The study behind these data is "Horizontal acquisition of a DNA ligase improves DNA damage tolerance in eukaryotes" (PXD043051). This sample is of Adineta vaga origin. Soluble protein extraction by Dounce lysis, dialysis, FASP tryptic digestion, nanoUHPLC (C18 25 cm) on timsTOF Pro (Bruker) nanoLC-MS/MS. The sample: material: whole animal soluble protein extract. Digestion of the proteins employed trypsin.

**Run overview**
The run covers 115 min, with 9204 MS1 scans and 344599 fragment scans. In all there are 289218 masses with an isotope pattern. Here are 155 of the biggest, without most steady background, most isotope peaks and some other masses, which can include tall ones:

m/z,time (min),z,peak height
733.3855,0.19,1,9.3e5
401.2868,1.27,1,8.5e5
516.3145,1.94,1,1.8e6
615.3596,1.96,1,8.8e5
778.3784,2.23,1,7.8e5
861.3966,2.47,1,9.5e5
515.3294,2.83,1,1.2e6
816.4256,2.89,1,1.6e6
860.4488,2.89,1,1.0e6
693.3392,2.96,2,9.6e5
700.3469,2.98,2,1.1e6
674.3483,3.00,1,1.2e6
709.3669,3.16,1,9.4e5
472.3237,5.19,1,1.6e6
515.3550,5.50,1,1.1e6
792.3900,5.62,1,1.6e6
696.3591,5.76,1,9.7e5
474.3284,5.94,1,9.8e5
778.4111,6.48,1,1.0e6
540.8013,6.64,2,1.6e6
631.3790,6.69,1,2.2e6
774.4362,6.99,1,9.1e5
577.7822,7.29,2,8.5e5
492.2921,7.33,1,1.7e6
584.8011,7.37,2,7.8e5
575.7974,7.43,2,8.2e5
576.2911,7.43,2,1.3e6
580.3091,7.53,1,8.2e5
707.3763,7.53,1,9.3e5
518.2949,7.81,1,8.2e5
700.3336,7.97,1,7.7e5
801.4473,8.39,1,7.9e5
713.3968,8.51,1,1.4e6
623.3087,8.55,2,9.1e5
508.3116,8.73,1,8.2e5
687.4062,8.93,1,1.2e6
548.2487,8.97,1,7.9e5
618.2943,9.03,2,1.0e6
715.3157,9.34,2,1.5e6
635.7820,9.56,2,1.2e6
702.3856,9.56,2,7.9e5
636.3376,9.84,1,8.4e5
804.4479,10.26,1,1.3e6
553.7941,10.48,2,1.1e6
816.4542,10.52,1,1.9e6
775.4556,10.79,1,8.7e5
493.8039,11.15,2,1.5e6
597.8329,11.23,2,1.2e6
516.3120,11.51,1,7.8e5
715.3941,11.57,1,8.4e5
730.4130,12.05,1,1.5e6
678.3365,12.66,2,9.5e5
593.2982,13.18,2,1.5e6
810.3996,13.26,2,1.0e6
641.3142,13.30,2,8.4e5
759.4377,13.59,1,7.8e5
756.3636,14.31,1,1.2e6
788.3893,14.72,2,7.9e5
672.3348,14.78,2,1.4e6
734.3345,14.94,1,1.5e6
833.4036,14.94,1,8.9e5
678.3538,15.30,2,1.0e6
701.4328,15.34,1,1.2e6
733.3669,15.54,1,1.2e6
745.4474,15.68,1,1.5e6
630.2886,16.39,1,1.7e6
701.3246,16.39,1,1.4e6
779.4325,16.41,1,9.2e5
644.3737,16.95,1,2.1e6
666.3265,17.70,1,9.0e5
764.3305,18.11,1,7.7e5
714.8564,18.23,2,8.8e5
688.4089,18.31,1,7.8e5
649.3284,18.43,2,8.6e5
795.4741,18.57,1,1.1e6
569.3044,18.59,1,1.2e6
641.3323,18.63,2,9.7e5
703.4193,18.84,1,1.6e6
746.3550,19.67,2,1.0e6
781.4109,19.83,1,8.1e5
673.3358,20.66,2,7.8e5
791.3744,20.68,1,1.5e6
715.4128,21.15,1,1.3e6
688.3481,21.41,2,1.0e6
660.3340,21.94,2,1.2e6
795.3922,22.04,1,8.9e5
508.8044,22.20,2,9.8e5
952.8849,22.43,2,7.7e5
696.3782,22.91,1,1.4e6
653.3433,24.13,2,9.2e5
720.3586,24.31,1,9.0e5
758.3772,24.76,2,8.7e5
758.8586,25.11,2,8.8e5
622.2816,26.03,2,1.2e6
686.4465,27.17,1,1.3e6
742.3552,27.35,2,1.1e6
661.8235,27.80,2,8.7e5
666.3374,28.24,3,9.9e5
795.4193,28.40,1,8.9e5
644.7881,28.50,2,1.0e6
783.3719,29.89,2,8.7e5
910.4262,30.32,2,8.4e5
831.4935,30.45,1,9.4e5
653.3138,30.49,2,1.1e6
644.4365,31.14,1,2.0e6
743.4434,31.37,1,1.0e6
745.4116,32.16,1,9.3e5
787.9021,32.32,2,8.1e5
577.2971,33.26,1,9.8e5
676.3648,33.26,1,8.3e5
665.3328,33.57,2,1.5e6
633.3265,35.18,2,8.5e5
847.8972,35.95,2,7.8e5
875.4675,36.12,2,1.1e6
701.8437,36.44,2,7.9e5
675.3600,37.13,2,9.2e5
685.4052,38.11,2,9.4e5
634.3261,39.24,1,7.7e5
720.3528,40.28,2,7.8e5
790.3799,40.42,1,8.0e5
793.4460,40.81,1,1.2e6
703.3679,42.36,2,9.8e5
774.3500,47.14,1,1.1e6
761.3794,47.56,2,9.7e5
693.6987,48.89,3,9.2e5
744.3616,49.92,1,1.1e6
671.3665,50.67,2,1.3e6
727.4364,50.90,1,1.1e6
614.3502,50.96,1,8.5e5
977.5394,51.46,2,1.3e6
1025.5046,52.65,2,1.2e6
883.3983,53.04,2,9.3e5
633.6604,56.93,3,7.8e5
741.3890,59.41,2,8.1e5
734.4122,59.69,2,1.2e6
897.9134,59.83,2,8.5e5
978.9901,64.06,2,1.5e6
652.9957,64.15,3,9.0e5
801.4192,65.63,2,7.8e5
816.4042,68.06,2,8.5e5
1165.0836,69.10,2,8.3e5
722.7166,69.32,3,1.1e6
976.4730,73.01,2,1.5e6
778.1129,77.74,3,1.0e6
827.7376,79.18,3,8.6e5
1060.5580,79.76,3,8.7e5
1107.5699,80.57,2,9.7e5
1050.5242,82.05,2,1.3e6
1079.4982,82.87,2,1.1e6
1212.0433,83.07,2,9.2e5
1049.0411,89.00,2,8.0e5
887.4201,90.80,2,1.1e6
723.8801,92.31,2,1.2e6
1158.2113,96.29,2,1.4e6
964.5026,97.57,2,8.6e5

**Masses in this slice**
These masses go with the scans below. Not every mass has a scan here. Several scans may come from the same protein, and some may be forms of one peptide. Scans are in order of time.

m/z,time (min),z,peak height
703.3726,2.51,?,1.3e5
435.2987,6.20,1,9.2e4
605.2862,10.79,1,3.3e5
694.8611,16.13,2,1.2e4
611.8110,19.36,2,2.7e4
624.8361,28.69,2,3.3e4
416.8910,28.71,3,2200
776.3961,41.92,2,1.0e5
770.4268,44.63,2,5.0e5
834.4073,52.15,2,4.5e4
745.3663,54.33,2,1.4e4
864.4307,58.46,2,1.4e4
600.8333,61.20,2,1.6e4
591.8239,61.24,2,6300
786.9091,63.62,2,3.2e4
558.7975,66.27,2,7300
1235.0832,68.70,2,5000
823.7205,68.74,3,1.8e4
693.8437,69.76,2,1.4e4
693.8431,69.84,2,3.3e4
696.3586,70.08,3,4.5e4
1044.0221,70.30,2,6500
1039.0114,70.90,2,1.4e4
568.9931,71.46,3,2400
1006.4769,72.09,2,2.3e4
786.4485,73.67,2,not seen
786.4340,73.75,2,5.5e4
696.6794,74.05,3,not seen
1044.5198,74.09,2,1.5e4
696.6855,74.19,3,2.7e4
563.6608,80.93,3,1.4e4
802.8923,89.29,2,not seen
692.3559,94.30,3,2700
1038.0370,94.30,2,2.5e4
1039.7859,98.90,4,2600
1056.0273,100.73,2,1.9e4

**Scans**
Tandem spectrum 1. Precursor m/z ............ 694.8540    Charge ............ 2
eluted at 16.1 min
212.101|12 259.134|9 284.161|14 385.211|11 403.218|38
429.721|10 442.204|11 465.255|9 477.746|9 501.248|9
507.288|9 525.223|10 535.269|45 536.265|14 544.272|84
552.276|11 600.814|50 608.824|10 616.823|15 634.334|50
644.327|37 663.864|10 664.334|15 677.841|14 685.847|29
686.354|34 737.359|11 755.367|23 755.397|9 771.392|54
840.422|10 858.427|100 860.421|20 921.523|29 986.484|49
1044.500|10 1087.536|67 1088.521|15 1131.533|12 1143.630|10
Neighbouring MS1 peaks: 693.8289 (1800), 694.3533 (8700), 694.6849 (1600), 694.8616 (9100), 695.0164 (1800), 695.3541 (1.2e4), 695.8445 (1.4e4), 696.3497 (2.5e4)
Annotated peaks:
m/z 535.269: y4
m/z 634.334: y5 +V
m/z 771.392: y6 +H
m/z 858.427: y7 +S
m/z 429.721: y7^2+
m/z 986.484: y8 +Q
m/z 1087.536: y9 +T
m/z 544.272: y9^2+
m/z 600.814: y10^2+ +I
m/z 644.327: y11^2+ +S
m/z 403.218: b4
m/z 755.367: b7 +QSH
m/z 840.422: y7-18
m/z 284.161: b3-18
m/z 385.211: b4-18
m/z 737.359: b7-18
m/z 685.847: precursor-18^2+
m/z 686.354: precursor-18^2+ isotope
Possible sequences:
#1 TSITQSHVC[+57.0215]VTR	confident

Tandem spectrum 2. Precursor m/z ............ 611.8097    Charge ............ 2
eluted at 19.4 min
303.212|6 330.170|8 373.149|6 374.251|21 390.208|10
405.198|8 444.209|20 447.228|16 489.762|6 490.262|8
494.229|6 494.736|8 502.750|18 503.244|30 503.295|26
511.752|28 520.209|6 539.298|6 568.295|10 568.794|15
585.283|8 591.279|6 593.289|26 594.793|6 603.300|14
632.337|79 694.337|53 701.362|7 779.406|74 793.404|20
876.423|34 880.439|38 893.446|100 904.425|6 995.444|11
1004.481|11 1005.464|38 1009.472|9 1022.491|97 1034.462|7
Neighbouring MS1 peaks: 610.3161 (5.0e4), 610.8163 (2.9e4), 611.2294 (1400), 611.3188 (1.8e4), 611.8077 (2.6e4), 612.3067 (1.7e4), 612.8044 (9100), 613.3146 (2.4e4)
Annotated peaks:
m/z 303.212: y2 +KR
m/z 374.251: y3 +A
m/z 503.295: y4 +E
m/z 632.337: y5 +E
m/z 779.406: y6 +F
m/z 390.208: y6^2+
m/z 893.446: y7 +N
m/z 447.228: y7^2+
m/z 1022.491: y8 +E
m/z 511.752: y8^2+
m/z 568.295: y9^2+ +L
m/z 330.170: b3 +SLE
m/z 444.209: b4 +N
m/z 591.279: b5 +F
m/z 876.423: y7-17
m/z 1004.481: y8-18
m/z 1005.464: y8-17
m/z 502.750: y8-18^2+
m/z 603.300: precursor-17^2+
Possible sequences:
#1 SLENFEEAKR	confident

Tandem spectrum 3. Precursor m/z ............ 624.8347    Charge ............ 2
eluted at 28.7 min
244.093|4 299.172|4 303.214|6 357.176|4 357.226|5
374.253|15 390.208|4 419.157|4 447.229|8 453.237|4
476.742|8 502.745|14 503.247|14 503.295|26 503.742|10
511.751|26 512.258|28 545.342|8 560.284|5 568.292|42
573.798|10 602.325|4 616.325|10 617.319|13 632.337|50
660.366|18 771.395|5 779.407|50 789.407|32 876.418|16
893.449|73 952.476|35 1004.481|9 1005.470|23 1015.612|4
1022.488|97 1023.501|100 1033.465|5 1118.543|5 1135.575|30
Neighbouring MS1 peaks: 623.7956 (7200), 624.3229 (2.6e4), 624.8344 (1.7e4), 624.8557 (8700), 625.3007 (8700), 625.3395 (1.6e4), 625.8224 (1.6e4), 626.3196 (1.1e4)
Annotated peaks:
m/z 303.214: y2 +KR
m/z 374.253: y3 +A
m/z 503.295: y4 +E
m/z 632.337: y5 +E
m/z 779.407: y6 +F
m/z 390.208: y6^2+
m/z 893.449: y7 +N
m/z 447.229: y7^2+
m/z 1022.488: y8 +E
m/z 511.751: y8^2+
m/z 1135.575: y9 +L
m/z 568.292: y9^2+
m/z 357.226: y3-17
m/z 876.418: y7-17
m/z 1004.481: y8-18
m/z 1005.470: y8-17
m/z 502.745: y8-18^2+
m/z 1118.543: y9-17
m/z 453.237: b4-17
m/z 616.325: precursor-17^2+
m/z 244.093: int. EN
m/z 357.176: int. LEN
m/z 503.247: y8-18^2+ isotope
m/z 512.258: y8^2+ isotope
Possible sequences:
#1 ILENFEEAKR	confident

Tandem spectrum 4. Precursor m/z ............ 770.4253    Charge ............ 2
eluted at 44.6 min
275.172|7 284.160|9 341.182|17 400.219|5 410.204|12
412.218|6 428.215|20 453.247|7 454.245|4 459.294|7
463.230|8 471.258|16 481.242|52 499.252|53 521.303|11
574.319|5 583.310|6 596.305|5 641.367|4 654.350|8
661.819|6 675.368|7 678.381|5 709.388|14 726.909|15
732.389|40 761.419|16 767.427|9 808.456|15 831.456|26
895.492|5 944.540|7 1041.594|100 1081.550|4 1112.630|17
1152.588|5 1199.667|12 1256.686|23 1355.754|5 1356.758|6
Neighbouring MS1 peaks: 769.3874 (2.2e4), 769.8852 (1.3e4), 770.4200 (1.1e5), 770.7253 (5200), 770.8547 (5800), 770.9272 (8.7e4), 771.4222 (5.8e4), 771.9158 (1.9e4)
Annotated peaks: -
Possible sequences: no confident match

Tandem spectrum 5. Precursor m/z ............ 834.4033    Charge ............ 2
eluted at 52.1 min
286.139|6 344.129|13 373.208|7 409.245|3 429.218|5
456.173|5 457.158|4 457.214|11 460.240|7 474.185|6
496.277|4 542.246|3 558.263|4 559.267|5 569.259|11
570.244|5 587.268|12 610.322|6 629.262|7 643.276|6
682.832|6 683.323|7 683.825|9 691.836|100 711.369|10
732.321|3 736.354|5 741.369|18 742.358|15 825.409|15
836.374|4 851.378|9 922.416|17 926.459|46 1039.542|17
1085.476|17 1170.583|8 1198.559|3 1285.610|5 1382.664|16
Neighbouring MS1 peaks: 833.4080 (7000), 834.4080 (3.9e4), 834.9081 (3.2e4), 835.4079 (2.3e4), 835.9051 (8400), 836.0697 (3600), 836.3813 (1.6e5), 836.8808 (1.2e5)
Annotated peaks:
m/z 409.245: y3 +YVK
m/z 496.277: y4 +S
m/z 610.322: y5 +N
m/z 711.369: y6 +T
m/z 825.409: y7 +N
m/z 926.459: y8 +T
m/z 1039.542: y9 +I
m/z 1170.583: y10 +M
m/z 1285.610: y11 +D
m/z 1382.664: y12 +P
m/z 691.836: y12^2+
m/z 741.369: y13^2+ +V
m/z 286.139: b3 +GEV
m/z 629.262: b6 +PDM
m/z 682.832: y12-18^2+
m/z 683.323: y12-17^2+
m/z 344.129: int. PDM
m/z 457.214: int. PDMI
m/z 558.263: int. PDMIT
m/z 683.825: y12-17^2+ isotope
Possible sequences:
#1 GEVPDMITNTNSYVK	confident

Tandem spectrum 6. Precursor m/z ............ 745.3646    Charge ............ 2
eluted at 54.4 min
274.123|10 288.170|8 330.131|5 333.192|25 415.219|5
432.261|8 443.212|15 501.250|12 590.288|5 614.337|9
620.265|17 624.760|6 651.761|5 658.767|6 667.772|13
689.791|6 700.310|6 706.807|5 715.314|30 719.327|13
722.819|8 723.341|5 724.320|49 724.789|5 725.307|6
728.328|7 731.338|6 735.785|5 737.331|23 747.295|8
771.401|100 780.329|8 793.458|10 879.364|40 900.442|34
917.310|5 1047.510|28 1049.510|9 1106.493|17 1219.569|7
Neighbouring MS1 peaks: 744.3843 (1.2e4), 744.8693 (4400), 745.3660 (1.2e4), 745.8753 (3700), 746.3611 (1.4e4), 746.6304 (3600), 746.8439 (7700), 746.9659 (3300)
Annotated peaks:
m/z 771.401: y6
m/z 900.442: y7 +E
m/z 1047.510: y8 +F
m/z 330.131: b3 +AEE
m/z 443.212: b4 +L
m/z 590.288: b5 +F
m/z 719.327: b6 +E
m/z 415.219: a4
Possible sequences:
#1 AEELFEPEELQR	probable

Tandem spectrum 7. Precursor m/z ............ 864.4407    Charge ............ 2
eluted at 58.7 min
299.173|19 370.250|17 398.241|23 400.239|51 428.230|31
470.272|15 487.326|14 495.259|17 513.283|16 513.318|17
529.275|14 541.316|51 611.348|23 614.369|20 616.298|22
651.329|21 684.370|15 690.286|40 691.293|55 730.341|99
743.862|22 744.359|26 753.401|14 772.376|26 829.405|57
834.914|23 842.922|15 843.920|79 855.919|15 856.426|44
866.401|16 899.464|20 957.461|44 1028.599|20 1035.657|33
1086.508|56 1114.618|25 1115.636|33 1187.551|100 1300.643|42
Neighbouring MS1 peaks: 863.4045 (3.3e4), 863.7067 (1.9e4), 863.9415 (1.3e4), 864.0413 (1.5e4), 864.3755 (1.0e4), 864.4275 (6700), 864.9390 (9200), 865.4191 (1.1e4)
Annotated peaks:
m/z 616.298: y5
m/z 730.341: y6 +N
m/z 829.405: y7 +V
m/z 957.461: y8 +Q
m/z 1086.508: y9 +E
m/z 1187.551: y10 +T
m/z 1300.643: y11 +L
m/z 743.862: y12^2+ +W
m/z 772.376: y13^2+ +G
m/z 428.230: b4
m/z 541.316: b5 +L
m/z 899.464: b8 +TEQ
m/z 753.401: b7-18
m/z 513.318: a5
m/z 855.919: precursor-17^2+
m/z 744.359: y12^2+ isotope
Possible sequences:
#1 ALGWLTEQVNNEEPK	confident

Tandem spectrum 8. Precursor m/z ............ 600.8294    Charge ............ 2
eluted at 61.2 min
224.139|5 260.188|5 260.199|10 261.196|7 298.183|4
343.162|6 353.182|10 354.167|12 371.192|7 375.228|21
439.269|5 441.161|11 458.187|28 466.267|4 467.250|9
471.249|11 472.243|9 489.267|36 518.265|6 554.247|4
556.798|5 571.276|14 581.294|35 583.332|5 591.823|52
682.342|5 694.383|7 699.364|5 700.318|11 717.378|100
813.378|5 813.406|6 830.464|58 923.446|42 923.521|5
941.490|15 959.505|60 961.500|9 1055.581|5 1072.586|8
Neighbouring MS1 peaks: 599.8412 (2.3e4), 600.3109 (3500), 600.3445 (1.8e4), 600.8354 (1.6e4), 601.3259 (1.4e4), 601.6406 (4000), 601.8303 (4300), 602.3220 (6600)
Annotated peaks:
m/z 260.199: y2 +LK
m/z 375.228: y3 +D
m/z 489.267: y4 +N
m/z 717.378: y6 +DL
m/z 830.464: y7 +I
m/z 959.505: y8 +E
m/z 1072.586: y9 +L
m/z 371.192: b3 +QLE
m/z 472.243: y4-17
m/z 699.364: y6-18
m/z 941.490: y8-18
m/z 224.139: b2-18
m/z 353.182: b3-18
m/z 354.167: b3-17
m/z 466.267: b4-18
m/z 467.250: b4-17
m/z 581.294: b5-18
m/z 694.383: b6-18
m/z 923.446: b8-18
m/z 591.823: precursor-18^2+
m/z 343.162: int. DLN
m/z 458.187: int. DLND
m/z 471.249: int. LEID
Possible sequences:
#1 QLEIDLNDLK	confident

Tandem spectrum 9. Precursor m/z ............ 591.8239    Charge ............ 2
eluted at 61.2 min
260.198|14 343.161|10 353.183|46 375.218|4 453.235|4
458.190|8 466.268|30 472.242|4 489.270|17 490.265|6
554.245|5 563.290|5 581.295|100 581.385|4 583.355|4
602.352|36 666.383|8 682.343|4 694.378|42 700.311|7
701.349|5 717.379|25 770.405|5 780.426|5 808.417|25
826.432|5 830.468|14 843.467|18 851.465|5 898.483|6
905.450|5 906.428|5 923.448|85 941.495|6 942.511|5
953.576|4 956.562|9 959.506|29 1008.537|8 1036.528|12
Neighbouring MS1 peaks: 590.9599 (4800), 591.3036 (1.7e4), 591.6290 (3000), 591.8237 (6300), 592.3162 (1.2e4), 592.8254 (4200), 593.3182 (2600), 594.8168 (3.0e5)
Annotated peaks:
m/z 260.198: y2 +LK
m/z 489.270: y4 +ND
m/z 602.352: y5 +L
m/z 717.379: y6 +D
m/z 830.468: y7 +I
m/z 941.495: y8 +E[-18.0106]
m/z 353.183: b3 +QLE[-18.0106]
m/z 466.268: b4 +I
m/z 581.295: b5 +D
m/z 694.378: b6 +L
m/z 808.417: b7 +N
m/z 923.448: b8 +D
m/z 1036.528: b9 +L
m/z 472.242: y4-17
m/z 563.290: b5-18
m/z 905.450: b8-18
m/z 906.428: b8-17
m/z 666.383: a6
m/z 780.426: a7
m/z 1008.537: a9
m/z 343.161: int. DLN
m/z 453.235: int. LE[-18.0106]ID
m/z 458.190: int. DLND
Possible sequences:
#1 QLE[-18.0106]IDLNDLK	unlikely

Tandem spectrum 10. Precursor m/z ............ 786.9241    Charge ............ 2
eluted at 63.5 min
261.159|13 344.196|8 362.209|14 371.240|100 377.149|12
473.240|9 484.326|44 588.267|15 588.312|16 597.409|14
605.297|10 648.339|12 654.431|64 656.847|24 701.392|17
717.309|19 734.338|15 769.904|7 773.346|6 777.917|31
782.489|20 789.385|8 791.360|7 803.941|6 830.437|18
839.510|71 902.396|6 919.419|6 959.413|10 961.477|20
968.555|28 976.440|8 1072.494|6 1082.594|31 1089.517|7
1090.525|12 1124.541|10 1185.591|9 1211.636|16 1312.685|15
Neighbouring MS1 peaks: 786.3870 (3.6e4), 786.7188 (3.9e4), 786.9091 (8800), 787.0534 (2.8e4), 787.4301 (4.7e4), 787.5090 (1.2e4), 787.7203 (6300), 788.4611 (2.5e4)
Annotated peaks:
m/z 371.240: y3 +PVR
m/z 484.326: y4 +L
m/z 597.409: y5 +L
m/z 654.431: y6 +G
m/z 782.489: y7 +Q
m/z 839.510: y8 +G
m/z 968.555: y9 +E
m/z 1082.594: y10 +N
m/z 1211.636: y11 +E
m/z 1312.685: y12 +T
m/z 656.847: y12^2+
m/z 261.159: b2 +LF
m/z 362.209: b3 +T
m/z 605.297: b5 +EN
m/z 734.338: b6 +E
m/z 791.360: b7 +G
m/z 919.419: b8 +Q
m/z 976.440: b9 +G
m/z 1089.517: b10 +L
m/z 648.339: y12-17^2+
m/z 344.196: b3-18
m/z 473.240: b4-18
m/z 588.267: b5-17
m/z 717.309: b6-17
m/z 773.346: b7-18
m/z 902.396: b8-17
m/z 959.413: b9-17
m/z 1072.494: b10-17
m/z 1185.591: b11-17
m/z 777.917: precursor-18^2+
Possible sequences:
#1 LFTENEGQGLLPVR	confident
Further peaks fit a co-eluting peptide: FNDAYMELGGLGER/2 at m/z 786.36, with b3 377.149, y6 588.312, y7 701.392, y8 830.437, y9 961.477, y10 1124.541

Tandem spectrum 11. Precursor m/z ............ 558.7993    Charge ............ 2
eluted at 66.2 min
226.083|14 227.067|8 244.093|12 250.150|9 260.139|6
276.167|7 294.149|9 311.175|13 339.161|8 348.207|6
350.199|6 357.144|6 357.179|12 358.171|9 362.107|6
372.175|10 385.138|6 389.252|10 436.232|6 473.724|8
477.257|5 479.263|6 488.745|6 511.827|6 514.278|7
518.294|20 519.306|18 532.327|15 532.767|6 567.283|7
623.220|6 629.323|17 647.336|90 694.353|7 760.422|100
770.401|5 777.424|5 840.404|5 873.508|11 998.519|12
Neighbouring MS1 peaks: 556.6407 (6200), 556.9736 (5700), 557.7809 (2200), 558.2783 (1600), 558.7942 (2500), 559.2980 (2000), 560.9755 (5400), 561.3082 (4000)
Annotated peaks:
m/z 276.167: y2 +TR
m/z 389.252: y3 +L
m/z 518.294: y4 +E
m/z 647.336: y5 +E
m/z 760.422: y6 +L
m/z 873.508: y7 +I
m/z 244.093: b2 +EN
m/z 357.179: b3 +I
m/z 629.323: y5-18
m/z 226.083: b2-18
m/z 227.067: b2-17
m/z 339.161: b3-18
m/z 372.175: int. LEE
Possible sequences:
#1 ENILEELTR	confident

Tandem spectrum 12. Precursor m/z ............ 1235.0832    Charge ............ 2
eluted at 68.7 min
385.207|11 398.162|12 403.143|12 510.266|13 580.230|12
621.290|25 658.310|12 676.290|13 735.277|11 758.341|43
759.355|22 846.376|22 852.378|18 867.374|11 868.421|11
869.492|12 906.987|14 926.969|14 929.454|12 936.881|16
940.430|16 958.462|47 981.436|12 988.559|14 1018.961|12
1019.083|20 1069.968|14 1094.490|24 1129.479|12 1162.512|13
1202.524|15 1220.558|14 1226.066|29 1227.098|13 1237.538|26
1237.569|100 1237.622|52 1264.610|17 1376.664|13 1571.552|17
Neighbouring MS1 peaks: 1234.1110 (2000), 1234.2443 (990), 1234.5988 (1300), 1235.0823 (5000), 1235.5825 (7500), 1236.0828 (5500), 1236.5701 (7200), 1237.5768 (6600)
Annotated peaks:
m/z 621.290: b6
m/z 758.341: b7 +H
m/z 958.462: b9 +SI
m/z 1376.664: b13
m/z 1069.968: b20^2+
m/z 1226.066: precursor-18^2+
Possible sequences:
#1 YGASELHSISAFIGGC[+57.0215]C[+57.0215]AQEAIK	possible

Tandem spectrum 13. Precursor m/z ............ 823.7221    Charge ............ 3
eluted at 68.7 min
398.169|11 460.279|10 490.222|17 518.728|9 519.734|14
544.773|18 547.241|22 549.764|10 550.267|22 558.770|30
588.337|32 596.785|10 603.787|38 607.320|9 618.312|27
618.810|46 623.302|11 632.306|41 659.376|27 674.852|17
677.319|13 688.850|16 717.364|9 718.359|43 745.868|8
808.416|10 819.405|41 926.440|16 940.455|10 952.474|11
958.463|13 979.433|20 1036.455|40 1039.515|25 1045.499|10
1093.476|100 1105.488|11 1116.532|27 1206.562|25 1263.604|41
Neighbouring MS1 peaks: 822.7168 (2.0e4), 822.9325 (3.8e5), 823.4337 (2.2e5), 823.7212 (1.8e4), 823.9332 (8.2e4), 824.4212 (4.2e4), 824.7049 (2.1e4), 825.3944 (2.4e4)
Annotated peaks:
m/z 460.279: y4
m/z 588.337: y5 +Q
m/z 659.376: y6 +A
m/z 819.405: y7 +C[+57.0215]
m/z 979.433: y8 +C[+57.0215]
m/z 490.222: y8^2+
m/z 1036.455: y9 +G
m/z 518.728: y9^2+
m/z 1093.476: y10 +G
m/z 547.241: y10^2+
m/z 1206.562: y11 +I
m/z 603.787: y11^2+
m/z 677.319: y12^2+ +F
m/z 958.463: b9
m/z 1045.499: b10 +S
m/z 1116.532: b11 +A
m/z 558.770: b11^2+
m/z 1263.604: b12 +F
m/z 632.306: b12^2+
m/z 688.850: b13^2+ +I
m/z 717.364: b14^2+ +G
m/z 745.868: b15^2+ +G
m/z 1105.488: b21^2+
m/z 940.455: b9-18
m/z 549.764: b11-18^2+
m/z 623.302: b12-18^2+
Possible sequences:
#1 YGASELHSISAFIGGC[+57.0215]C[+57.0215]AQEAIK	confident

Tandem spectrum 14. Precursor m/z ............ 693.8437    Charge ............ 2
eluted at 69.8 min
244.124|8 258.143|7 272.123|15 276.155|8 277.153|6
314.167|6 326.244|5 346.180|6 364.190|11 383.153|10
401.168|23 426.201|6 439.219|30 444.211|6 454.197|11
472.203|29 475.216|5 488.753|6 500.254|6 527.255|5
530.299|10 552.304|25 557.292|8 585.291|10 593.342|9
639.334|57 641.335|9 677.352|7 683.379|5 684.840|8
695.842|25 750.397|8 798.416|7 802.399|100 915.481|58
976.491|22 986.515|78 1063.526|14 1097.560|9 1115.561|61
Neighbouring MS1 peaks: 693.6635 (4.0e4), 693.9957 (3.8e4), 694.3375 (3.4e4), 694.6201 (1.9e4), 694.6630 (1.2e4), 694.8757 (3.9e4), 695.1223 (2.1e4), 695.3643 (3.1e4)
Annotated peaks:
m/z 276.155: y2 +EK
m/z 439.219: y3 +Y
m/z 552.304: y4 +L
m/z 639.334: y5 +S
m/z 802.399: y6 +Y
m/z 915.481: y7 +L
m/z 986.515: y8 +A
m/z 1115.561: y9 +E
m/z 272.123: b3 +DGV
m/z 401.168: b4 +E
m/z 472.203: b5 +A
m/z 585.291: b6 +L
m/z 258.143: y2-18
m/z 1097.560: y9-18
m/z 383.153: b4-18
m/z 454.197: b5-18
m/z 444.211: a5
m/z 557.292: a6
m/z 684.840: precursor-18^2+
m/z 277.153: int. LY
Possible sequences:
#1 DGVEALYSLYEK	confident

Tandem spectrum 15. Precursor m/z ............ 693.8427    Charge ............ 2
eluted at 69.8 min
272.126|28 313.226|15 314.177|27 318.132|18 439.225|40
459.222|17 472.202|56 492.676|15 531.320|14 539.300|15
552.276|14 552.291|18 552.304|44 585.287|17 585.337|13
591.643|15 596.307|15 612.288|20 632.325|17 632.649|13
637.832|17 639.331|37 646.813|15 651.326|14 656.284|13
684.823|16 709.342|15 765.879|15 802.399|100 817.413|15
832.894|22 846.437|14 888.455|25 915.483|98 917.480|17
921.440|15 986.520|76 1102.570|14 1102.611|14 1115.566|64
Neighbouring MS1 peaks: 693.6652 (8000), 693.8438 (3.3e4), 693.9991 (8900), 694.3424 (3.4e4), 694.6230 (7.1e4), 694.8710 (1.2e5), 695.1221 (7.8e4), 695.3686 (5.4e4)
Same precursor as scan 14 and at about the same time. The peaks in common include scan 14's b6, y3, y4, y5, y6, y7, y8 and y9.
Annotated peaks:
m/z 439.225: y3 +YEK
m/z 552.304: y4 +L
m/z 639.331: y5 +S
m/z 802.399: y6 +Y
m/z 915.483: y7 +L
m/z 986.520: y8 +A
m/z 1115.566: y9 +E
m/z 272.126: b3 +DGV
m/z 472.202: b5 +EA
m/z 585.287: b6 +L
Possible sequences:
#1 DGVEALYSLYEK	confident

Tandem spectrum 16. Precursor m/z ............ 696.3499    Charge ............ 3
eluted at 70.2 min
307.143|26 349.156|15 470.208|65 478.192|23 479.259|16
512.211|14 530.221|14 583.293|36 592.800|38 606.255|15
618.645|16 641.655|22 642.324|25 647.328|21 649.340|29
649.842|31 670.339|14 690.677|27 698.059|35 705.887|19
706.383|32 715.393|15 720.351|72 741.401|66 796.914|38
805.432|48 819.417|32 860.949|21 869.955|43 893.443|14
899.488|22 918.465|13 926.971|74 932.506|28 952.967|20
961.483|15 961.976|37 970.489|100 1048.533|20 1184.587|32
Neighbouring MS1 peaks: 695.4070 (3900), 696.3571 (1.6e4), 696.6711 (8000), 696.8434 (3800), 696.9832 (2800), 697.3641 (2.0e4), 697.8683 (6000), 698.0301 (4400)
Annotated peaks:
m/z 307.143: y2 +C[+57.0215]K
m/z 470.208: y3 +Y
m/z 583.293: y4 +I
m/z 720.351: y5 +H
m/z 819.417: y6 +V
m/z 932.506: y7 +L
m/z 1184.587: y9 +HD
m/z 592.800: y9^2+
m/z 649.340: y10^2+ +L
m/z 705.887: y11^2+ +L
m/z 741.401: y12^2+ +A
m/z 805.432: y13^2+ +Q
m/z 869.955: y14^2+ +E
m/z 926.971: y15^2+ +N
m/z 970.489: y16^2+ +S
m/z 647.328: y16^3+
m/z 349.156: b3 +FSN
m/z 478.192: b4 +E
m/z 606.255: b5 +Q
m/z 796.914: y13-17^2+
m/z 860.949: y14-18^2+
m/z 918.465: y15-17^2+
m/z 961.483: y16-18^2+
m/z 961.976: b16-18^2+
m/z 690.677: precursor-17^3+
m/z 479.259: int. LLHD
m/z 649.842: y10^2+ isotope
m/z 706.383: y11^2+ isotope
Possible sequences:
#1 FSNEQALLHDLVHIYC[+57.0215]K	confident

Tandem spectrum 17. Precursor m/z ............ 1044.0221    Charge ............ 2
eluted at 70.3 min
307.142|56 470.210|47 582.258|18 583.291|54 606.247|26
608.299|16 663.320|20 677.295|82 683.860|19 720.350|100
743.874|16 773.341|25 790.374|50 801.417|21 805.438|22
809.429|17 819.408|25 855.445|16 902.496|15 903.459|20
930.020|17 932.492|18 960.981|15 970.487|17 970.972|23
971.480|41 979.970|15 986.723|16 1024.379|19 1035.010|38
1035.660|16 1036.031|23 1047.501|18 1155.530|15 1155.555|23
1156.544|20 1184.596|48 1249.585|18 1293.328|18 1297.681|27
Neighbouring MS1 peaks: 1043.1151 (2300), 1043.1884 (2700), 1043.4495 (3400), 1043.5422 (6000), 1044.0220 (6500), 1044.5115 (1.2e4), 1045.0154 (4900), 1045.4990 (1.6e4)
Same neutral mass as scan 16, in a different charge state and at about the same time. Shared peaks include scan 16's y3, y4, y5, y6, y7, y9, y13^2+ and y16^2+.
Annotated peaks:
m/z 307.142: y2 +C[+57.0215]K
m/z 470.210: y3 +Y
m/z 583.291: y4 +I
m/z 720.350: y5 +H
m/z 819.408: y6 +V
m/z 932.492: y7 +L
m/z 1184.596: y9 +HD
m/z 1297.681: y10 +L
m/z 805.438: y13^2+ +QAL
m/z 970.487: y16^2+ +SNE
m/z 606.247: b5
m/z 677.295: b6 +A
m/z 790.374: b7 +L
m/z 903.459: b8 +L
m/z 1155.555: b10 +HD
m/z 809.429: b14^2+
m/z 970.972: b16^2+ +YC[+57.0215]
m/z 773.341: b7-17
m/z 743.874: b13-18^2+
m/z 1035.010: precursor-18^2+
m/z 971.480: b16^2+ isotope
Possible sequences:
#1 FSNEQALLHDLVHIYC[+57.0215]K	confident

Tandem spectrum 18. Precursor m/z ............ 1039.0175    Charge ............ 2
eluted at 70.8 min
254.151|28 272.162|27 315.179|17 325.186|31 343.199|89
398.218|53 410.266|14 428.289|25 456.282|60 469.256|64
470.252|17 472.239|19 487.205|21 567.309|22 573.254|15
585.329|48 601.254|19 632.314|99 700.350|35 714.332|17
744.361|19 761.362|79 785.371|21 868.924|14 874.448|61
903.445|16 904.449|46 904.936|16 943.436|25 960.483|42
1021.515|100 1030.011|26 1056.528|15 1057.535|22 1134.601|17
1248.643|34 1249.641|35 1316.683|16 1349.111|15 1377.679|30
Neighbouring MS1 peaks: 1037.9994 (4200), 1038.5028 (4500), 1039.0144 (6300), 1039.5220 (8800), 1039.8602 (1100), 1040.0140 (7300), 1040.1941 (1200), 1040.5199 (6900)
Annotated peaks:
m/z 398.218: y3 +HNK
m/z 469.256: y4 +A
m/z 632.314: y5 +Y
m/z 761.362: y6 +E
m/z 874.448: y7 +I
m/z 1021.515: y8 +F
m/z 1134.601: y9 +L
m/z 1248.643: y10 +N
m/z 1377.679: y11 +E
m/z 903.445: y15^2+
m/z 272.162: b3 +ASL
m/z 343.199: b4 +A
m/z 456.282: b5 +L
m/z 585.329: b6 +E
m/z 700.350: b7 +D
m/z 943.436: b9 +EN
m/z 1056.528: b10 +L
m/z 1316.683: b12 +FI
m/z 254.151: b3-18
m/z 325.186: b4-18
m/z 567.309: b6-18
m/z 428.289: a5
m/z 1030.011: precursor-18^2+
m/z 487.205: int. LEDE
m/z 1249.641: y10 isotope
Possible sequences:
#1 ASLALEDENLFIEYAHNK	confident

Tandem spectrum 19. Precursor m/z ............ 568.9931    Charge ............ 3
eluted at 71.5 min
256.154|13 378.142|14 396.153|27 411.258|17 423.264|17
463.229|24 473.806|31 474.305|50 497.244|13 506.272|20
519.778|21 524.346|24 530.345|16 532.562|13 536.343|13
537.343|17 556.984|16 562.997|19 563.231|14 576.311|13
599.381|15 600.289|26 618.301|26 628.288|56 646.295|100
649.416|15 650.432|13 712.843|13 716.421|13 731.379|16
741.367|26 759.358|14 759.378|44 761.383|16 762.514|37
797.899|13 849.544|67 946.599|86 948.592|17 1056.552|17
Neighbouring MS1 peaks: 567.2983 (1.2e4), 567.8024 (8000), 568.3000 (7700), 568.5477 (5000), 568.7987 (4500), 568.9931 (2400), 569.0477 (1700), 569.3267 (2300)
Annotated peaks:
m/z 423.264: y3 +LYK
m/z 536.343: y4 +I
m/z 762.514: y6 +LI
m/z 849.544: y7 +S
m/z 946.599: y8 +P
m/z 473.806: y8^2+
m/z 530.345: y9^2+ +L
m/z 396.153: b3 +EEH
m/z 646.295: b5 +LH
m/z 759.378: b6 +L
m/z 1056.552: b9 +PSL
m/z 378.142: b3-18
m/z 628.288: b5-18
m/z 741.367: b6-18
m/z 463.229: b8-18^2+
m/z 519.778: b9-18^2+
m/z 576.311: b10-18^2+
m/z 618.301: a5
m/z 731.379: a6
m/z 562.997: precursor-18^3+
m/z 411.258: int. LPSL
m/z 524.346: int. PSLII
Possible sequences:
#1 EEHLHLPSLIILYK	confident

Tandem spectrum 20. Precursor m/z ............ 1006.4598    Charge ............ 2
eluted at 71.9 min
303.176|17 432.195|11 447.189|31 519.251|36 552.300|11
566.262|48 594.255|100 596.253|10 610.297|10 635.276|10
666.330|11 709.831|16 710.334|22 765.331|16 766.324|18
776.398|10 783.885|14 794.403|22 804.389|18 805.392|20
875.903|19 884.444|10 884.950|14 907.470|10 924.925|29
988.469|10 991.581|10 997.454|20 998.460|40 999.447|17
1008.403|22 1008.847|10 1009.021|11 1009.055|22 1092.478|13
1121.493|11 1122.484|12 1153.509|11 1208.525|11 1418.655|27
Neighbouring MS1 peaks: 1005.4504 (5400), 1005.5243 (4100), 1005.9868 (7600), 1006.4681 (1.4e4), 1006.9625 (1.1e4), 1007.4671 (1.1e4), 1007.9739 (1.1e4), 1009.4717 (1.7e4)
Annotated peaks:
m/z 303.176: y2 +QR
m/z 519.251: y4 +TD
m/z 1008.403: y8
m/z 1121.493: y9 +I
m/z 1208.525: y10 +S
m/z 1418.655: y12 +PL
m/z 709.831: y12^2+
m/z 924.925: y16^2+
m/z 447.189: b4
m/z 594.255: b5 +F
m/z 804.389: b7 +PL
m/z 596.253: y10-17^2+
m/z 566.262: a5
m/z 776.398: a7
m/z 997.454: precursor-18^2+
m/z 710.334: y12^2+ isotope
Possible sequences:
#1 YPGEFPLSINEMDTDQR	confident

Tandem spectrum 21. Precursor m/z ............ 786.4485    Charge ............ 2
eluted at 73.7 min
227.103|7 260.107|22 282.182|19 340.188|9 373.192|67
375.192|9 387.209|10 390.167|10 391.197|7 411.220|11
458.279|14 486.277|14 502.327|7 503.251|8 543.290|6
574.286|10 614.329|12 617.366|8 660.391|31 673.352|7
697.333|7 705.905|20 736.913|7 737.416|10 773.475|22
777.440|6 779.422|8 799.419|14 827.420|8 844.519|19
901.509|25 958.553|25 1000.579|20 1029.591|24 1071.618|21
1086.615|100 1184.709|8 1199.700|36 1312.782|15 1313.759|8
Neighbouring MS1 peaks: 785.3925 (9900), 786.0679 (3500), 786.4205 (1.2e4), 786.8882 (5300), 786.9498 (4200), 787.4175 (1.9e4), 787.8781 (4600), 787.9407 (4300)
Annotated peaks:
m/z 502.327: y4
m/z 660.391: y6 +GT
m/z 773.475: y7 +L
m/z 844.519: y8 +A
m/z 958.553: y9 +N
m/z 1029.591: y10 +A
m/z 1086.615: y11 +G
m/z 1199.700: y12 +I
m/z 1312.782: y13 +L
m/z 736.913: y14^2+ +C[+57.0215]
m/z 260.107: b2 +VC[+57.0215]
m/z 373.192: b3 +L
m/z 486.277: b4 +I
m/z 543.290: b5 +G
m/z 614.329: b6 +A
m/z 799.419: b8 +NA
m/z 458.279: a4
m/z 777.440: precursor-18^2+
m/z 387.209: int. C[+57.0215]LI
m/z 737.416: y14^2+ isotope
Possible sequences:
#1 VC[+57.0215]LIGANALGTEILK	confident

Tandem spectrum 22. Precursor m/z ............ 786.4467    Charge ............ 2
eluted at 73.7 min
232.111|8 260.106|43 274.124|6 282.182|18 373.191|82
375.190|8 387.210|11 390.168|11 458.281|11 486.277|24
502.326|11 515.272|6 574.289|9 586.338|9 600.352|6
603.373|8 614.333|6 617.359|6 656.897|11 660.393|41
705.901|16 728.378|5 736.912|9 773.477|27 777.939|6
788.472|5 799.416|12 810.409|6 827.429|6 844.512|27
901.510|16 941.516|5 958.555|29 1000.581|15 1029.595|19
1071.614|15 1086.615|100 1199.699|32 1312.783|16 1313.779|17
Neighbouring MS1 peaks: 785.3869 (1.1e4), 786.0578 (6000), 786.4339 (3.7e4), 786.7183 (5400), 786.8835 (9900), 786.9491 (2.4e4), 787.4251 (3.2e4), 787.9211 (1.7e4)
Same precursor as scan 21 and at about the same time. Shared peaks include that scan's y7, y8, y9, y10, y11, y12, y13 and y14^2+.
Annotated peaks:
m/z 502.326: y4
m/z 603.373: y5 +T
m/z 660.393: y6 +G
m/z 773.477: y7 +L
m/z 844.512: y8 +A
m/z 958.555: y9 +N
m/z 1029.595: y10 +A
m/z 1086.615: y11 +G
m/z 1199.699: y12 +I
m/z 600.352: y12^2+
m/z 1312.783: y13 +L
m/z 656.897: y13^2+
m/z 736.912: y14^2+ +C[+57.0215]
m/z 260.106: b2 +VC[+57.0215]
m/z 373.191: b3 +L
m/z 486.277: b4 +I
m/z 614.333: b6 +GA
m/z 728.378: b7 +N
m/z 799.416: b8 +A
m/z 232.111: a2
m/z 458.281: a4
m/z 586.338: a6
m/z 777.939: precursor-17^2+
m/z 274.124: int. C[+57.0215]L
m/z 387.210: int. C[+57.0215]LI
m/z 1313.779: y13 isotope
Possible sequences:
#1 VC[+57.0215]LIGANALGTEILK	confident

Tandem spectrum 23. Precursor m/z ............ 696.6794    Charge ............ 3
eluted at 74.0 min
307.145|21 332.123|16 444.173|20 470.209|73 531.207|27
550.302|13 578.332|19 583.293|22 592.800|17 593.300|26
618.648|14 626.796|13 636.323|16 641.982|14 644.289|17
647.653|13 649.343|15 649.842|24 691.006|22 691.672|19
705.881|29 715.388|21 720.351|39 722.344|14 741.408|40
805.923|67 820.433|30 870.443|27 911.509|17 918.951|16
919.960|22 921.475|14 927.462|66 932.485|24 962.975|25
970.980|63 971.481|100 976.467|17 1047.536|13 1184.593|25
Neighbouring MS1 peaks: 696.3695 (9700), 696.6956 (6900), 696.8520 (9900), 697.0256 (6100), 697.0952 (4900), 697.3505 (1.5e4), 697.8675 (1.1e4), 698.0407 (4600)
Relative to scan 17, the neutral mass is about 0.99 Da heavier. The peaks in common include scan 17's y2, y3, y4, y5 and y9. Shifted by that mass, divided by the ion's charge: scan 17's y13^2+ to 805.923, y16^2+ to 970.980.
Annotated peaks:
m/z 307.145: y2 +C[+57.0215]K
m/z 470.209: y3 +Y
m/z 583.293: y4 +I
m/z 720.351: y5 +H
m/z 1047.536: y8 +DLV
m/z 1184.593: y9 +H
m/z 592.800: y9^2+
m/z 649.343: y10^2+ +L
m/z 705.881: y11^2+ +L
m/z 741.408: y12^2+ +A
m/z 805.923: y13^2+ +Q[+0.9840]
m/z 870.443: y14^2+ +E
m/z 927.462: y15^2+ +N
m/z 618.648: y15^3+
m/z 970.980: y16^2+ +S
m/z 918.951: y15-17^2+
m/z 332.123: b3-17
m/z 626.796: b11-17^2+
m/z 691.006: precursor-17^3+
m/z 444.173: int. NEQ[+0.9840]A
m/z 649.842: y10^2+ isotope
m/z 971.481: y16^2+ isotope
Possible sequences:
#1 FSNEQ[+0.9840]ALLHDLVHIYC[+57.0215]K	probable

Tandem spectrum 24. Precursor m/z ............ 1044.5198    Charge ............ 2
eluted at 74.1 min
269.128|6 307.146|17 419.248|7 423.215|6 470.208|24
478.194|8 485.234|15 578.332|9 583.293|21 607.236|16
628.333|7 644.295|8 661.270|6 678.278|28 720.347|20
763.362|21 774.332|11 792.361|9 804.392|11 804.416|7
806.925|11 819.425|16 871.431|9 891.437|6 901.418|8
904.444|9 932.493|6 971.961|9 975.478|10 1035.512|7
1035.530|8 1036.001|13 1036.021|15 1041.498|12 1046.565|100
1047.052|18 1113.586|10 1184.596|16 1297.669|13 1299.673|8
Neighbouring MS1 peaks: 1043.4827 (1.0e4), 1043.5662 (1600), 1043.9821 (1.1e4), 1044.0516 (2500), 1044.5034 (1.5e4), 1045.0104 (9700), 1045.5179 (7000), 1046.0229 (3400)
The same neutral mass as scan 23, at another charge and at about the same time. Recurring here: that scan's y2, y3, y4, y5 and y9.
Annotated peaks:
m/z 307.146: y2 +C[+57.0215]K
m/z 470.208: y3 +Y
m/z 583.293: y4 +I
m/z 720.347: y5 +H
m/z 819.425: y6 +V
m/z 932.493: y7 +L
m/z 1184.596: y9 +HD
m/z 1297.669: y10 +L
m/z 478.194: b4
m/z 607.236: b5 +Q[+0.9840]
m/z 678.278: b6 +A
m/z 904.444: b8 +LL
m/z 1041.498: b9 +H
m/z 891.437: b15^2+
m/z 774.332: b7-17
m/z 1035.512: precursor-18^2+
m/z 1036.001: precursor-17^2+
m/z 1036.021: precursor-18^2+ isotope
Possible sequences:
#1 FSNEQ[+0.9840]ALLHDLVHIYC[+57.0215]K	probable
#2 FSN[+0.9840]EQALLHDLVHIYC[+57.0215]K	unlikely
The site of the modification is ambiguous.

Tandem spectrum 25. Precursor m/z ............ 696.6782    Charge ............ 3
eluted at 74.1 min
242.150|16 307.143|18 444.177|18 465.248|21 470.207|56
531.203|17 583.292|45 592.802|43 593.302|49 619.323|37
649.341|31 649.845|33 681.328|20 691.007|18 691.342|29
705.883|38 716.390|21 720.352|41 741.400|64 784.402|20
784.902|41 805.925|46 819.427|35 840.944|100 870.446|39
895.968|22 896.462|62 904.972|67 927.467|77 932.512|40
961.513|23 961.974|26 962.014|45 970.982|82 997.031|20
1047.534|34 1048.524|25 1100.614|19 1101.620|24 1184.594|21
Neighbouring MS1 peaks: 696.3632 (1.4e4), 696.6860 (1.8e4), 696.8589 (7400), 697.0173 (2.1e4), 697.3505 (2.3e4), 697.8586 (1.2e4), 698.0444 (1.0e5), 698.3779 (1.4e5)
Same precursor as scan 23 and at about the same time. The peaks in common include that scan's y9^2+, y10^2+, y11^2+, y12^2+, y13^2+, y14^2+, y15^2+ and y16^2+.
Annotated peaks:
m/z 307.143: y2 +C[+57.0215]K
m/z 470.207: y3 +Y
m/z 583.292: y4 +I
m/z 720.352: y5 +H
m/z 819.427: y6 +V
m/z 932.512: y7 +L
m/z 1047.534: y8 +D
m/z 1184.594: y9 +H
m/z 592.802: y9^2+
m/z 649.341: y10^2+ +L
m/z 705.883: y11^2+ +L
m/z 741.400: y12^2+ +A
m/z 805.925: y13^2+ +Q[+0.9840]
m/z 870.446: y14^2+ +E
m/z 927.467: y15^2+ +N
m/z 970.982: y16^2+ +S
m/z 961.974: y16-18^2+
m/z 691.007: precursor-17^3+
m/z 444.177: int. NEQ[+0.9840]A
m/z 465.248: int. HDLV
m/z 593.302: y9^2+ isotope
m/z 649.845: y10^2+ isotope
m/z 691.342: precursor-17^3+ isotope
Possible sequences:
#1 FSNEQ[+0.9840]ALLHDLVHIYC[+57.0215]K	confident

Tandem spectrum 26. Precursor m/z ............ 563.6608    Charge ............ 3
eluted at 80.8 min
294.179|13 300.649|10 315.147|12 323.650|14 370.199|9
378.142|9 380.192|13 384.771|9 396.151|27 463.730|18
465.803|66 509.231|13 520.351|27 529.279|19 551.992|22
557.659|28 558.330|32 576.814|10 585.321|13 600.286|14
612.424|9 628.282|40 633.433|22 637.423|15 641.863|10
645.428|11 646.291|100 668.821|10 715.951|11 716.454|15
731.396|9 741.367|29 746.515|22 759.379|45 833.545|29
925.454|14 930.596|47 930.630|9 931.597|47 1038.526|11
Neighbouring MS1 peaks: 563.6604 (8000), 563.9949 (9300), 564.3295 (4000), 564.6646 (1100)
Annotated peaks:
m/z 294.179: y2 +FK
m/z 520.351: y4 +IL
m/z 633.433: y5 +I
m/z 746.515: y6 +L
m/z 833.545: y7 +S
m/z 930.596: y8 +P
m/z 465.803: y8^2+
m/z 715.951: y12^2+
m/z 396.151: b3 +EEH
m/z 509.231: b4 +L
m/z 646.291: b5 +H
m/z 323.650: b5^2+
m/z 759.379: b6 +L
m/z 380.192: b6^2+
m/z 585.321: b10^2+
m/z 641.863: b11^2+ +I
m/z 378.142: b3-18
m/z 628.282: b5-18
m/z 741.367: b6-18
m/z 925.454: b8-18
m/z 1038.526: b9-18
m/z 557.659: precursor-18^3+
m/z 637.423: int. PSLIIL
m/z 716.454: y12^2+ isotope
m/z 931.597: y8 isotope
Possible sequences:
#1 EEHLHLPSLIILFK	confident

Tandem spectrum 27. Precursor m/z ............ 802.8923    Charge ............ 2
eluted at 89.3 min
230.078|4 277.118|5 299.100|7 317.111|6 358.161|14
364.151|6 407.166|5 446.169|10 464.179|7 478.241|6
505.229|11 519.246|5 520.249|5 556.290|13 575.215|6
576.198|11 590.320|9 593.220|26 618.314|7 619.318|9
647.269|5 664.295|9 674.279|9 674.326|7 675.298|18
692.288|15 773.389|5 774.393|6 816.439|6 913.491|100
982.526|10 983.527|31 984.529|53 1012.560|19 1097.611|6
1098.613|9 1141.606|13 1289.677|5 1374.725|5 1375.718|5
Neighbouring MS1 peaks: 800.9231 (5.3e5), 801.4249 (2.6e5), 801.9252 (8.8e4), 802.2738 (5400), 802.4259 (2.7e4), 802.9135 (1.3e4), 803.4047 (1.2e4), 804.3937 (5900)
Annotated peaks:
m/z 556.290: y4
m/z 816.439: y6 +FI
m/z 913.491: y7 +P
m/z 1012.560: y8 +V
m/z 1141.606: y9 +E
m/z 1375.718: y11 +SF
m/z 230.078: b2 +ND
m/z 317.111: b3 +S
m/z 464.179: b4 +F
m/z 593.220: b5 +E
m/z 692.288: b6 +V
m/z 299.100: b3-18
m/z 446.169: b4-18
m/z 575.215: b5-18
m/z 576.198: b5-17
m/z 674.279: b6-18
m/z 664.295: a6
m/z 277.118: int. FE
m/z 364.151: int. SFE
Possible sequences:
#1 NDSFEVPFIAFYR	confident

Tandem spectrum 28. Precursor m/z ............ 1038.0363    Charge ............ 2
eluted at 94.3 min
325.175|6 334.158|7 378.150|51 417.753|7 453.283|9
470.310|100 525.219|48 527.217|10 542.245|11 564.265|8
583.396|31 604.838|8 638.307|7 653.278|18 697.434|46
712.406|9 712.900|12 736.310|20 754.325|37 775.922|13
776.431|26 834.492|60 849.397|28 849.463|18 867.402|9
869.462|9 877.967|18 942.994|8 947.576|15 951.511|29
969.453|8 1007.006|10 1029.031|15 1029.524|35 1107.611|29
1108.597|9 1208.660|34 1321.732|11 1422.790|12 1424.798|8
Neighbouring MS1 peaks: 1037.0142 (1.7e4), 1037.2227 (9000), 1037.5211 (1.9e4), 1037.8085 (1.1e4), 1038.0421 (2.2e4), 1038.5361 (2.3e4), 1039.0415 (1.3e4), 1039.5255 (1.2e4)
Annotated peaks:
m/z 470.310: y4
m/z 583.396: y5 +I
m/z 697.434: y6 +N
m/z 834.492: y7 +H
m/z 947.576: y8 +L
m/z 1107.611: y9 +C[+57.0215]
m/z 1208.660: y10 +T
m/z 604.838: y10^2+
m/z 1321.732: y11 +L
m/z 1422.790: y12 +T
m/z 775.922: y13^2+ +Q
m/z 849.463: y14^2+ +F
m/z 877.967: y15^2+ +G
m/z 951.511: y16^2+ +F
m/z 378.150: b3 +[+42.0106]-MFG
m/z 525.219: b4 +F
m/z 653.278: b5 +Q
m/z 754.325: b6 +T
m/z 867.402: b7 +L
m/z 453.283: y4-17
m/z 869.462: y15-17^2+
m/z 942.994: y16-17^2+
m/z 736.310: b6-18
m/z 849.397: b7-18
m/z 1029.031: precursor-18^2+
m/z 1029.524: precursor-17^2+
Possible sequences:
#1 [+42.0106]-MFGFQTLTC[+57.0215]LHNIPVVR	confident

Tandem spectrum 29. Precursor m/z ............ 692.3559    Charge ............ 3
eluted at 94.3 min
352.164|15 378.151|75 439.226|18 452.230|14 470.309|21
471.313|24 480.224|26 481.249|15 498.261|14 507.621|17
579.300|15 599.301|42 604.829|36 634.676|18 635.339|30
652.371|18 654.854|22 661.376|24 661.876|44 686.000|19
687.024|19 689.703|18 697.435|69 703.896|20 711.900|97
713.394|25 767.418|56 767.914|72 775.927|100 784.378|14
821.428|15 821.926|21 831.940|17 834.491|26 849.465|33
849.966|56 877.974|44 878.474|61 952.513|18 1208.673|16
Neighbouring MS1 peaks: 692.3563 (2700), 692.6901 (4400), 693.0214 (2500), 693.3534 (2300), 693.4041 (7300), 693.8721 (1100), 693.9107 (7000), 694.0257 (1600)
The same neutral mass as scan 28, in a different charge state and at about the same time. Shared peaks include scan 28's y4, y6, y7, y10, y10^2+, y13^2+, y14^2+ and y15^2+.
Annotated peaks:
m/z 470.309: y4
m/z 697.435: y6 +NI
m/z 834.491: y7 +H
m/z 1208.673: y10 +TC[+57.0215]L
m/z 604.829: y10^2+
m/z 661.376: y11^2+ +L
m/z 711.900: y12^2+ +T
m/z 775.927: y13^2+ +Q
m/z 849.465: y14^2+ +F
m/z 877.974: y15^2+ +G
m/z 634.676: y16^3+ +F
m/z 378.151: b3 +[+42.0106]-MFG
m/z 652.371: y11-18^2+
m/z 767.418: y13-17^2+
m/z 352.164: int. FGF
m/z 480.224: int. FGFQ
m/z 767.914: y13-17^2+ isotope
m/z 849.966: y14^2+ isotope
m/z 878.474: y15^2+ isotope
Possible sequences:
#1 [+42.0106]-MFGFQTLTC[+57.0215]LHNIPVVR	confident

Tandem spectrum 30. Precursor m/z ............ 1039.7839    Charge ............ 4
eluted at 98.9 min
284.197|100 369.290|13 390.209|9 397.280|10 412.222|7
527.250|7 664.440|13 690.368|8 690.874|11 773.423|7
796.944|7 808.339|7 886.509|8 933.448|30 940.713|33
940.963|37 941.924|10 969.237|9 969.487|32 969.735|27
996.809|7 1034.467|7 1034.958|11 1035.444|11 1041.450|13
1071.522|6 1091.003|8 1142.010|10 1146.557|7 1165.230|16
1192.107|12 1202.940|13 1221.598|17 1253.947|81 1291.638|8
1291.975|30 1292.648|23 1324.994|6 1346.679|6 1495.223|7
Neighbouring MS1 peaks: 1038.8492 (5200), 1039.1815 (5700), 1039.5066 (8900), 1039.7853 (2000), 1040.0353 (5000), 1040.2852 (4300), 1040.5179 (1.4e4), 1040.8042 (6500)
Annotated peaks:
m/z 390.209: y3 +QSR
m/z 933.448: y8
m/z 1034.467: y18^2+
m/z 1091.003: y19^2+ +L
m/z 1221.598: y33^3+
m/z 1253.947: y34^3+ +P
m/z 1291.638: y35^3+ +L
m/z 284.197: b3 +ALV
m/z 397.280: b4 +L
m/z 664.440: b7 +PGL
m/z 527.250: y9-17^2+
m/z 412.222: int. PGLGS
m/z 1291.975: y35^3+ isotope
Possible sequences:
#1 ALVLPGLGSFTIIDHQLVTLADC[+57.0215]GSNFFVHPSMIDQSR	possible

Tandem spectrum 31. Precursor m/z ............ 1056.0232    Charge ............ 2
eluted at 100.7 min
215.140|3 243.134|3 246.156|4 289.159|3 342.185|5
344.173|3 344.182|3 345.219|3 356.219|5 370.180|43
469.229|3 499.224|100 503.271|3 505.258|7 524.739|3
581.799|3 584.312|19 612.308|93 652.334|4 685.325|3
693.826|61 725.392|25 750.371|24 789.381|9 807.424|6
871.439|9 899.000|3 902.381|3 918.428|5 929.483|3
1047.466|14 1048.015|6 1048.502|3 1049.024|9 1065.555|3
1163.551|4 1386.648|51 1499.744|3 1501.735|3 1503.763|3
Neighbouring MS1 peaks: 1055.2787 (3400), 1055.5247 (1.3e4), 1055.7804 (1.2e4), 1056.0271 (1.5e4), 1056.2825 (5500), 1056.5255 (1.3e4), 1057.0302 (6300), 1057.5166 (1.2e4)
Annotated peaks:
m/z 246.156: y2 +AR
m/z 345.219: y3 +V
m/z 505.258: y4 +C[+57.0215]
m/z 652.334: y5 +F
m/z 789.381: y6 +H
m/z 918.428: y7 +E
m/z 1047.466: y8 +E
m/z 1386.648: y11 +PEI
m/z 693.826: y11^2+
m/z 1499.744: y12 +L
m/z 750.371: y12^2+
m/z 871.439: y14^2+ +EI
m/z 370.180: b3 +C[+39.9949]LL
m/z 499.224: b4 +E
m/z 612.308: b5 +I
m/z 725.392: b6 +L
m/z 685.325: y11-17^2+
m/z 342.185: a3
m/z 584.312: a5
m/z 215.140: int. LE-28
m/z 243.134: int. LE
m/z 356.219: int. LLE
m/z 469.229: int. PEIE
Possible sequences:
#1 C[+39.9949]LLEILPEIEEHFC[+57.0215]VAR	likely

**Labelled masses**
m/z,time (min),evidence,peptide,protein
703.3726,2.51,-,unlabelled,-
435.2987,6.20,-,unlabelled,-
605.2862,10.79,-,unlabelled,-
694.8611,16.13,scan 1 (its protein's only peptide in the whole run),TSITQSHVC[+57.0215]VTR,C3H1-type domain-containing protein (A0A815VWE7) (rests on one peptide)
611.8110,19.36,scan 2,SLENFEEAKR,a variant or close relative of NEDD8-activating enzyme E1 regulatory subunit (A0A814AT96)
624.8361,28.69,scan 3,ILENFEEAKR,NEDD8-activating enzyme E1 regulatory subunit (A0A814AT96)
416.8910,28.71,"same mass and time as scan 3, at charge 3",ILENFEEAKR,NEDD8-activating enzyme E1 regulatory subunit (A0A814AT96)
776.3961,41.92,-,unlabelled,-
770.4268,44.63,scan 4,unlabelled,-
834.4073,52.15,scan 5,GEVPDMITNTNSYVK,NEDD8-activating enzyme E1 regulatory subunit (A0A814AT96)
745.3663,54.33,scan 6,AEELFEPEELQR,S1 motif domain-containing protein (A0A815ACD5)
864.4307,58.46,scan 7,ALGWLTEQVNNEEPK,Uncharacterized protein (A0A813WGC0)
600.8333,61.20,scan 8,QLEIDLNDLK,NEDD8-activating enzyme E1 regulatory subunit (A0A814AT96)
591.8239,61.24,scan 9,QLE[-18.0106]IDLNDLK (only a guess),"NEDD8-activating enzyme E1 regulatory subunit (A0A814AT96), if the peptide is right"
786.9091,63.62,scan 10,LFTENEGQGLLPVR,NEDD8-activating enzyme E1 regulatory subunit (A0A814AT96)
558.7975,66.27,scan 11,ENILEELTR,NEDD8-activating enzyme E1 regulatory subunit (A0A814AT96)
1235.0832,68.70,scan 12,YGASELHSISAFIGGC[+57.0215]C[+57.0215]AQEAIK (uncertain),"NEDD8-activating enzyme E1 regulatory subunit (A0A814AT96), if the peptide is right"
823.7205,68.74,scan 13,YGASELHSISAFIGGC[+57.0215]C[+57.0215]AQEAIK,NEDD8-activating enzyme E1 regulatory subunit (A0A814AT96)
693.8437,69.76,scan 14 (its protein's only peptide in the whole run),DGVEALYSLYEK,Enoyl reductase (ER) domain-containing protein (A0A814V0V2) (rests on one peptide)
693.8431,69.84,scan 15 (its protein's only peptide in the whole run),DGVEALYSLYEK,Enoyl reductase (ER) domain-containing protein (A0A814V0V2) (rests on one peptide)
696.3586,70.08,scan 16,FSNEQALLHDLVHIYC[+57.0215]K,NEDD8-activating enzyme E1 regulatory subunit (A0A814AT96)
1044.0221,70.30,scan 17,FSNEQALLHDLVHIYC[+57.0215]K,NEDD8-activating enzyme E1 regulatory subunit (A0A814AT96)
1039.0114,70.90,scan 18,ASLALEDENLFIEYAHNK,Uncharacterized protein (A0A813WGC0)
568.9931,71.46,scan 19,EEHLHLPSLIILYK,NEDD8-activating enzyme E1 regulatory subunit (A0A814AT96)
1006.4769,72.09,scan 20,YPGEFPLSINEMDTDQR,NEDD8-activating enzyme E1 regulatory subunit (A0A814AT96)
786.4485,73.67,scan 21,VC[+57.0215]LIGANALGTEILK,NEDD8-activating enzyme E1 regulatory subunit (A0A814AT96)
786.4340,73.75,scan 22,VC[+57.0215]LIGANALGTEILK,NEDD8-activating enzyme E1 regulatory subunit (A0A814AT96)
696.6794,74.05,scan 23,FSNEQ[+0.9840]ALLHDLVHIYC[+57.0215]K,NEDD8-activating enzyme E1 regulatory subunit (A0A814AT96)
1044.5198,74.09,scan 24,FSNEQ[+0.9840]ALLHDLVHIYC[+57.0215]K (site uncertain),NEDD8-activating enzyme E1 regulatory subunit (A0A814AT96)
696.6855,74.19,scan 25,FSNEQ[+0.9840]ALLHDLVHIYC[+57.0215]K,NEDD8-activating enzyme E1 regulatory subunit (A0A814AT96)
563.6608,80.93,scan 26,EEHLHLPSLIILFK,a variant or close relative of NEDD8-activating enzyme E1 regulatory subunit (A0A814AT96)
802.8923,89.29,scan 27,NDSFEVPFIAFYR,S1 motif domain-containing protein (A0A815ACD5)
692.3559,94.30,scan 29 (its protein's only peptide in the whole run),[+42.0106]-MFGFQTLTC[+57.0215]LHNIPVVR,Uncharacterized protein (A0A818NZ55) (rests on one peptide)
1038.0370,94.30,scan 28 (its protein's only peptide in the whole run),[+42.0106]-MFGFQTLTC[+57.0215]LHNIPVVR,Uncharacterized protein (A0A818NZ55) (rests on one peptide)
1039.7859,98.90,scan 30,ALVLPGLGSFTIIDHQLVTLADC[+57.0215]GSNFFVHPSMIDQSR (uncertain),"a variant or close relative of NEDD8-activating enzyme E1 regulatory subunit (A0A814AT96), if the peptide is right"
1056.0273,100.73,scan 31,C[+39.9949]LLEILPEIEEHFC[+57.0215]VAR (uncertain),"Uncharacterized protein (A0A813WGC0), if the peptide is right"

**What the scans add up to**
- Scans 2, 3, 5, 8, 10, 11, 13, 16, 17, 19, 20, 21, 22, 23, 24, 25 and 26: 12 peptides of NEDD8-activating enzyme E1 regulatory subunit (EDS130_LOCUS10620, A0A814AT96, Adineta ricciae) or of its close relatives. Scans 9, 12 and 30 may belong here too.
- Scans 6 and 27: 2 peptides of S1 motif domain-containing protein (QVE165_LOCUS28720, A0A815ACD5, Adineta steineri). These scans cover residues 268-279 and 358-370 of its 1730 residues.
- Scans 7 and 18: 2 peptides of Uncharacterized protein (EDS130_LOCUS7281, A0A813WGC0, Adineta ricciae). These scans cover residues 26-43 and 348-362 of its 569 residues. Scan 31 may belong here too.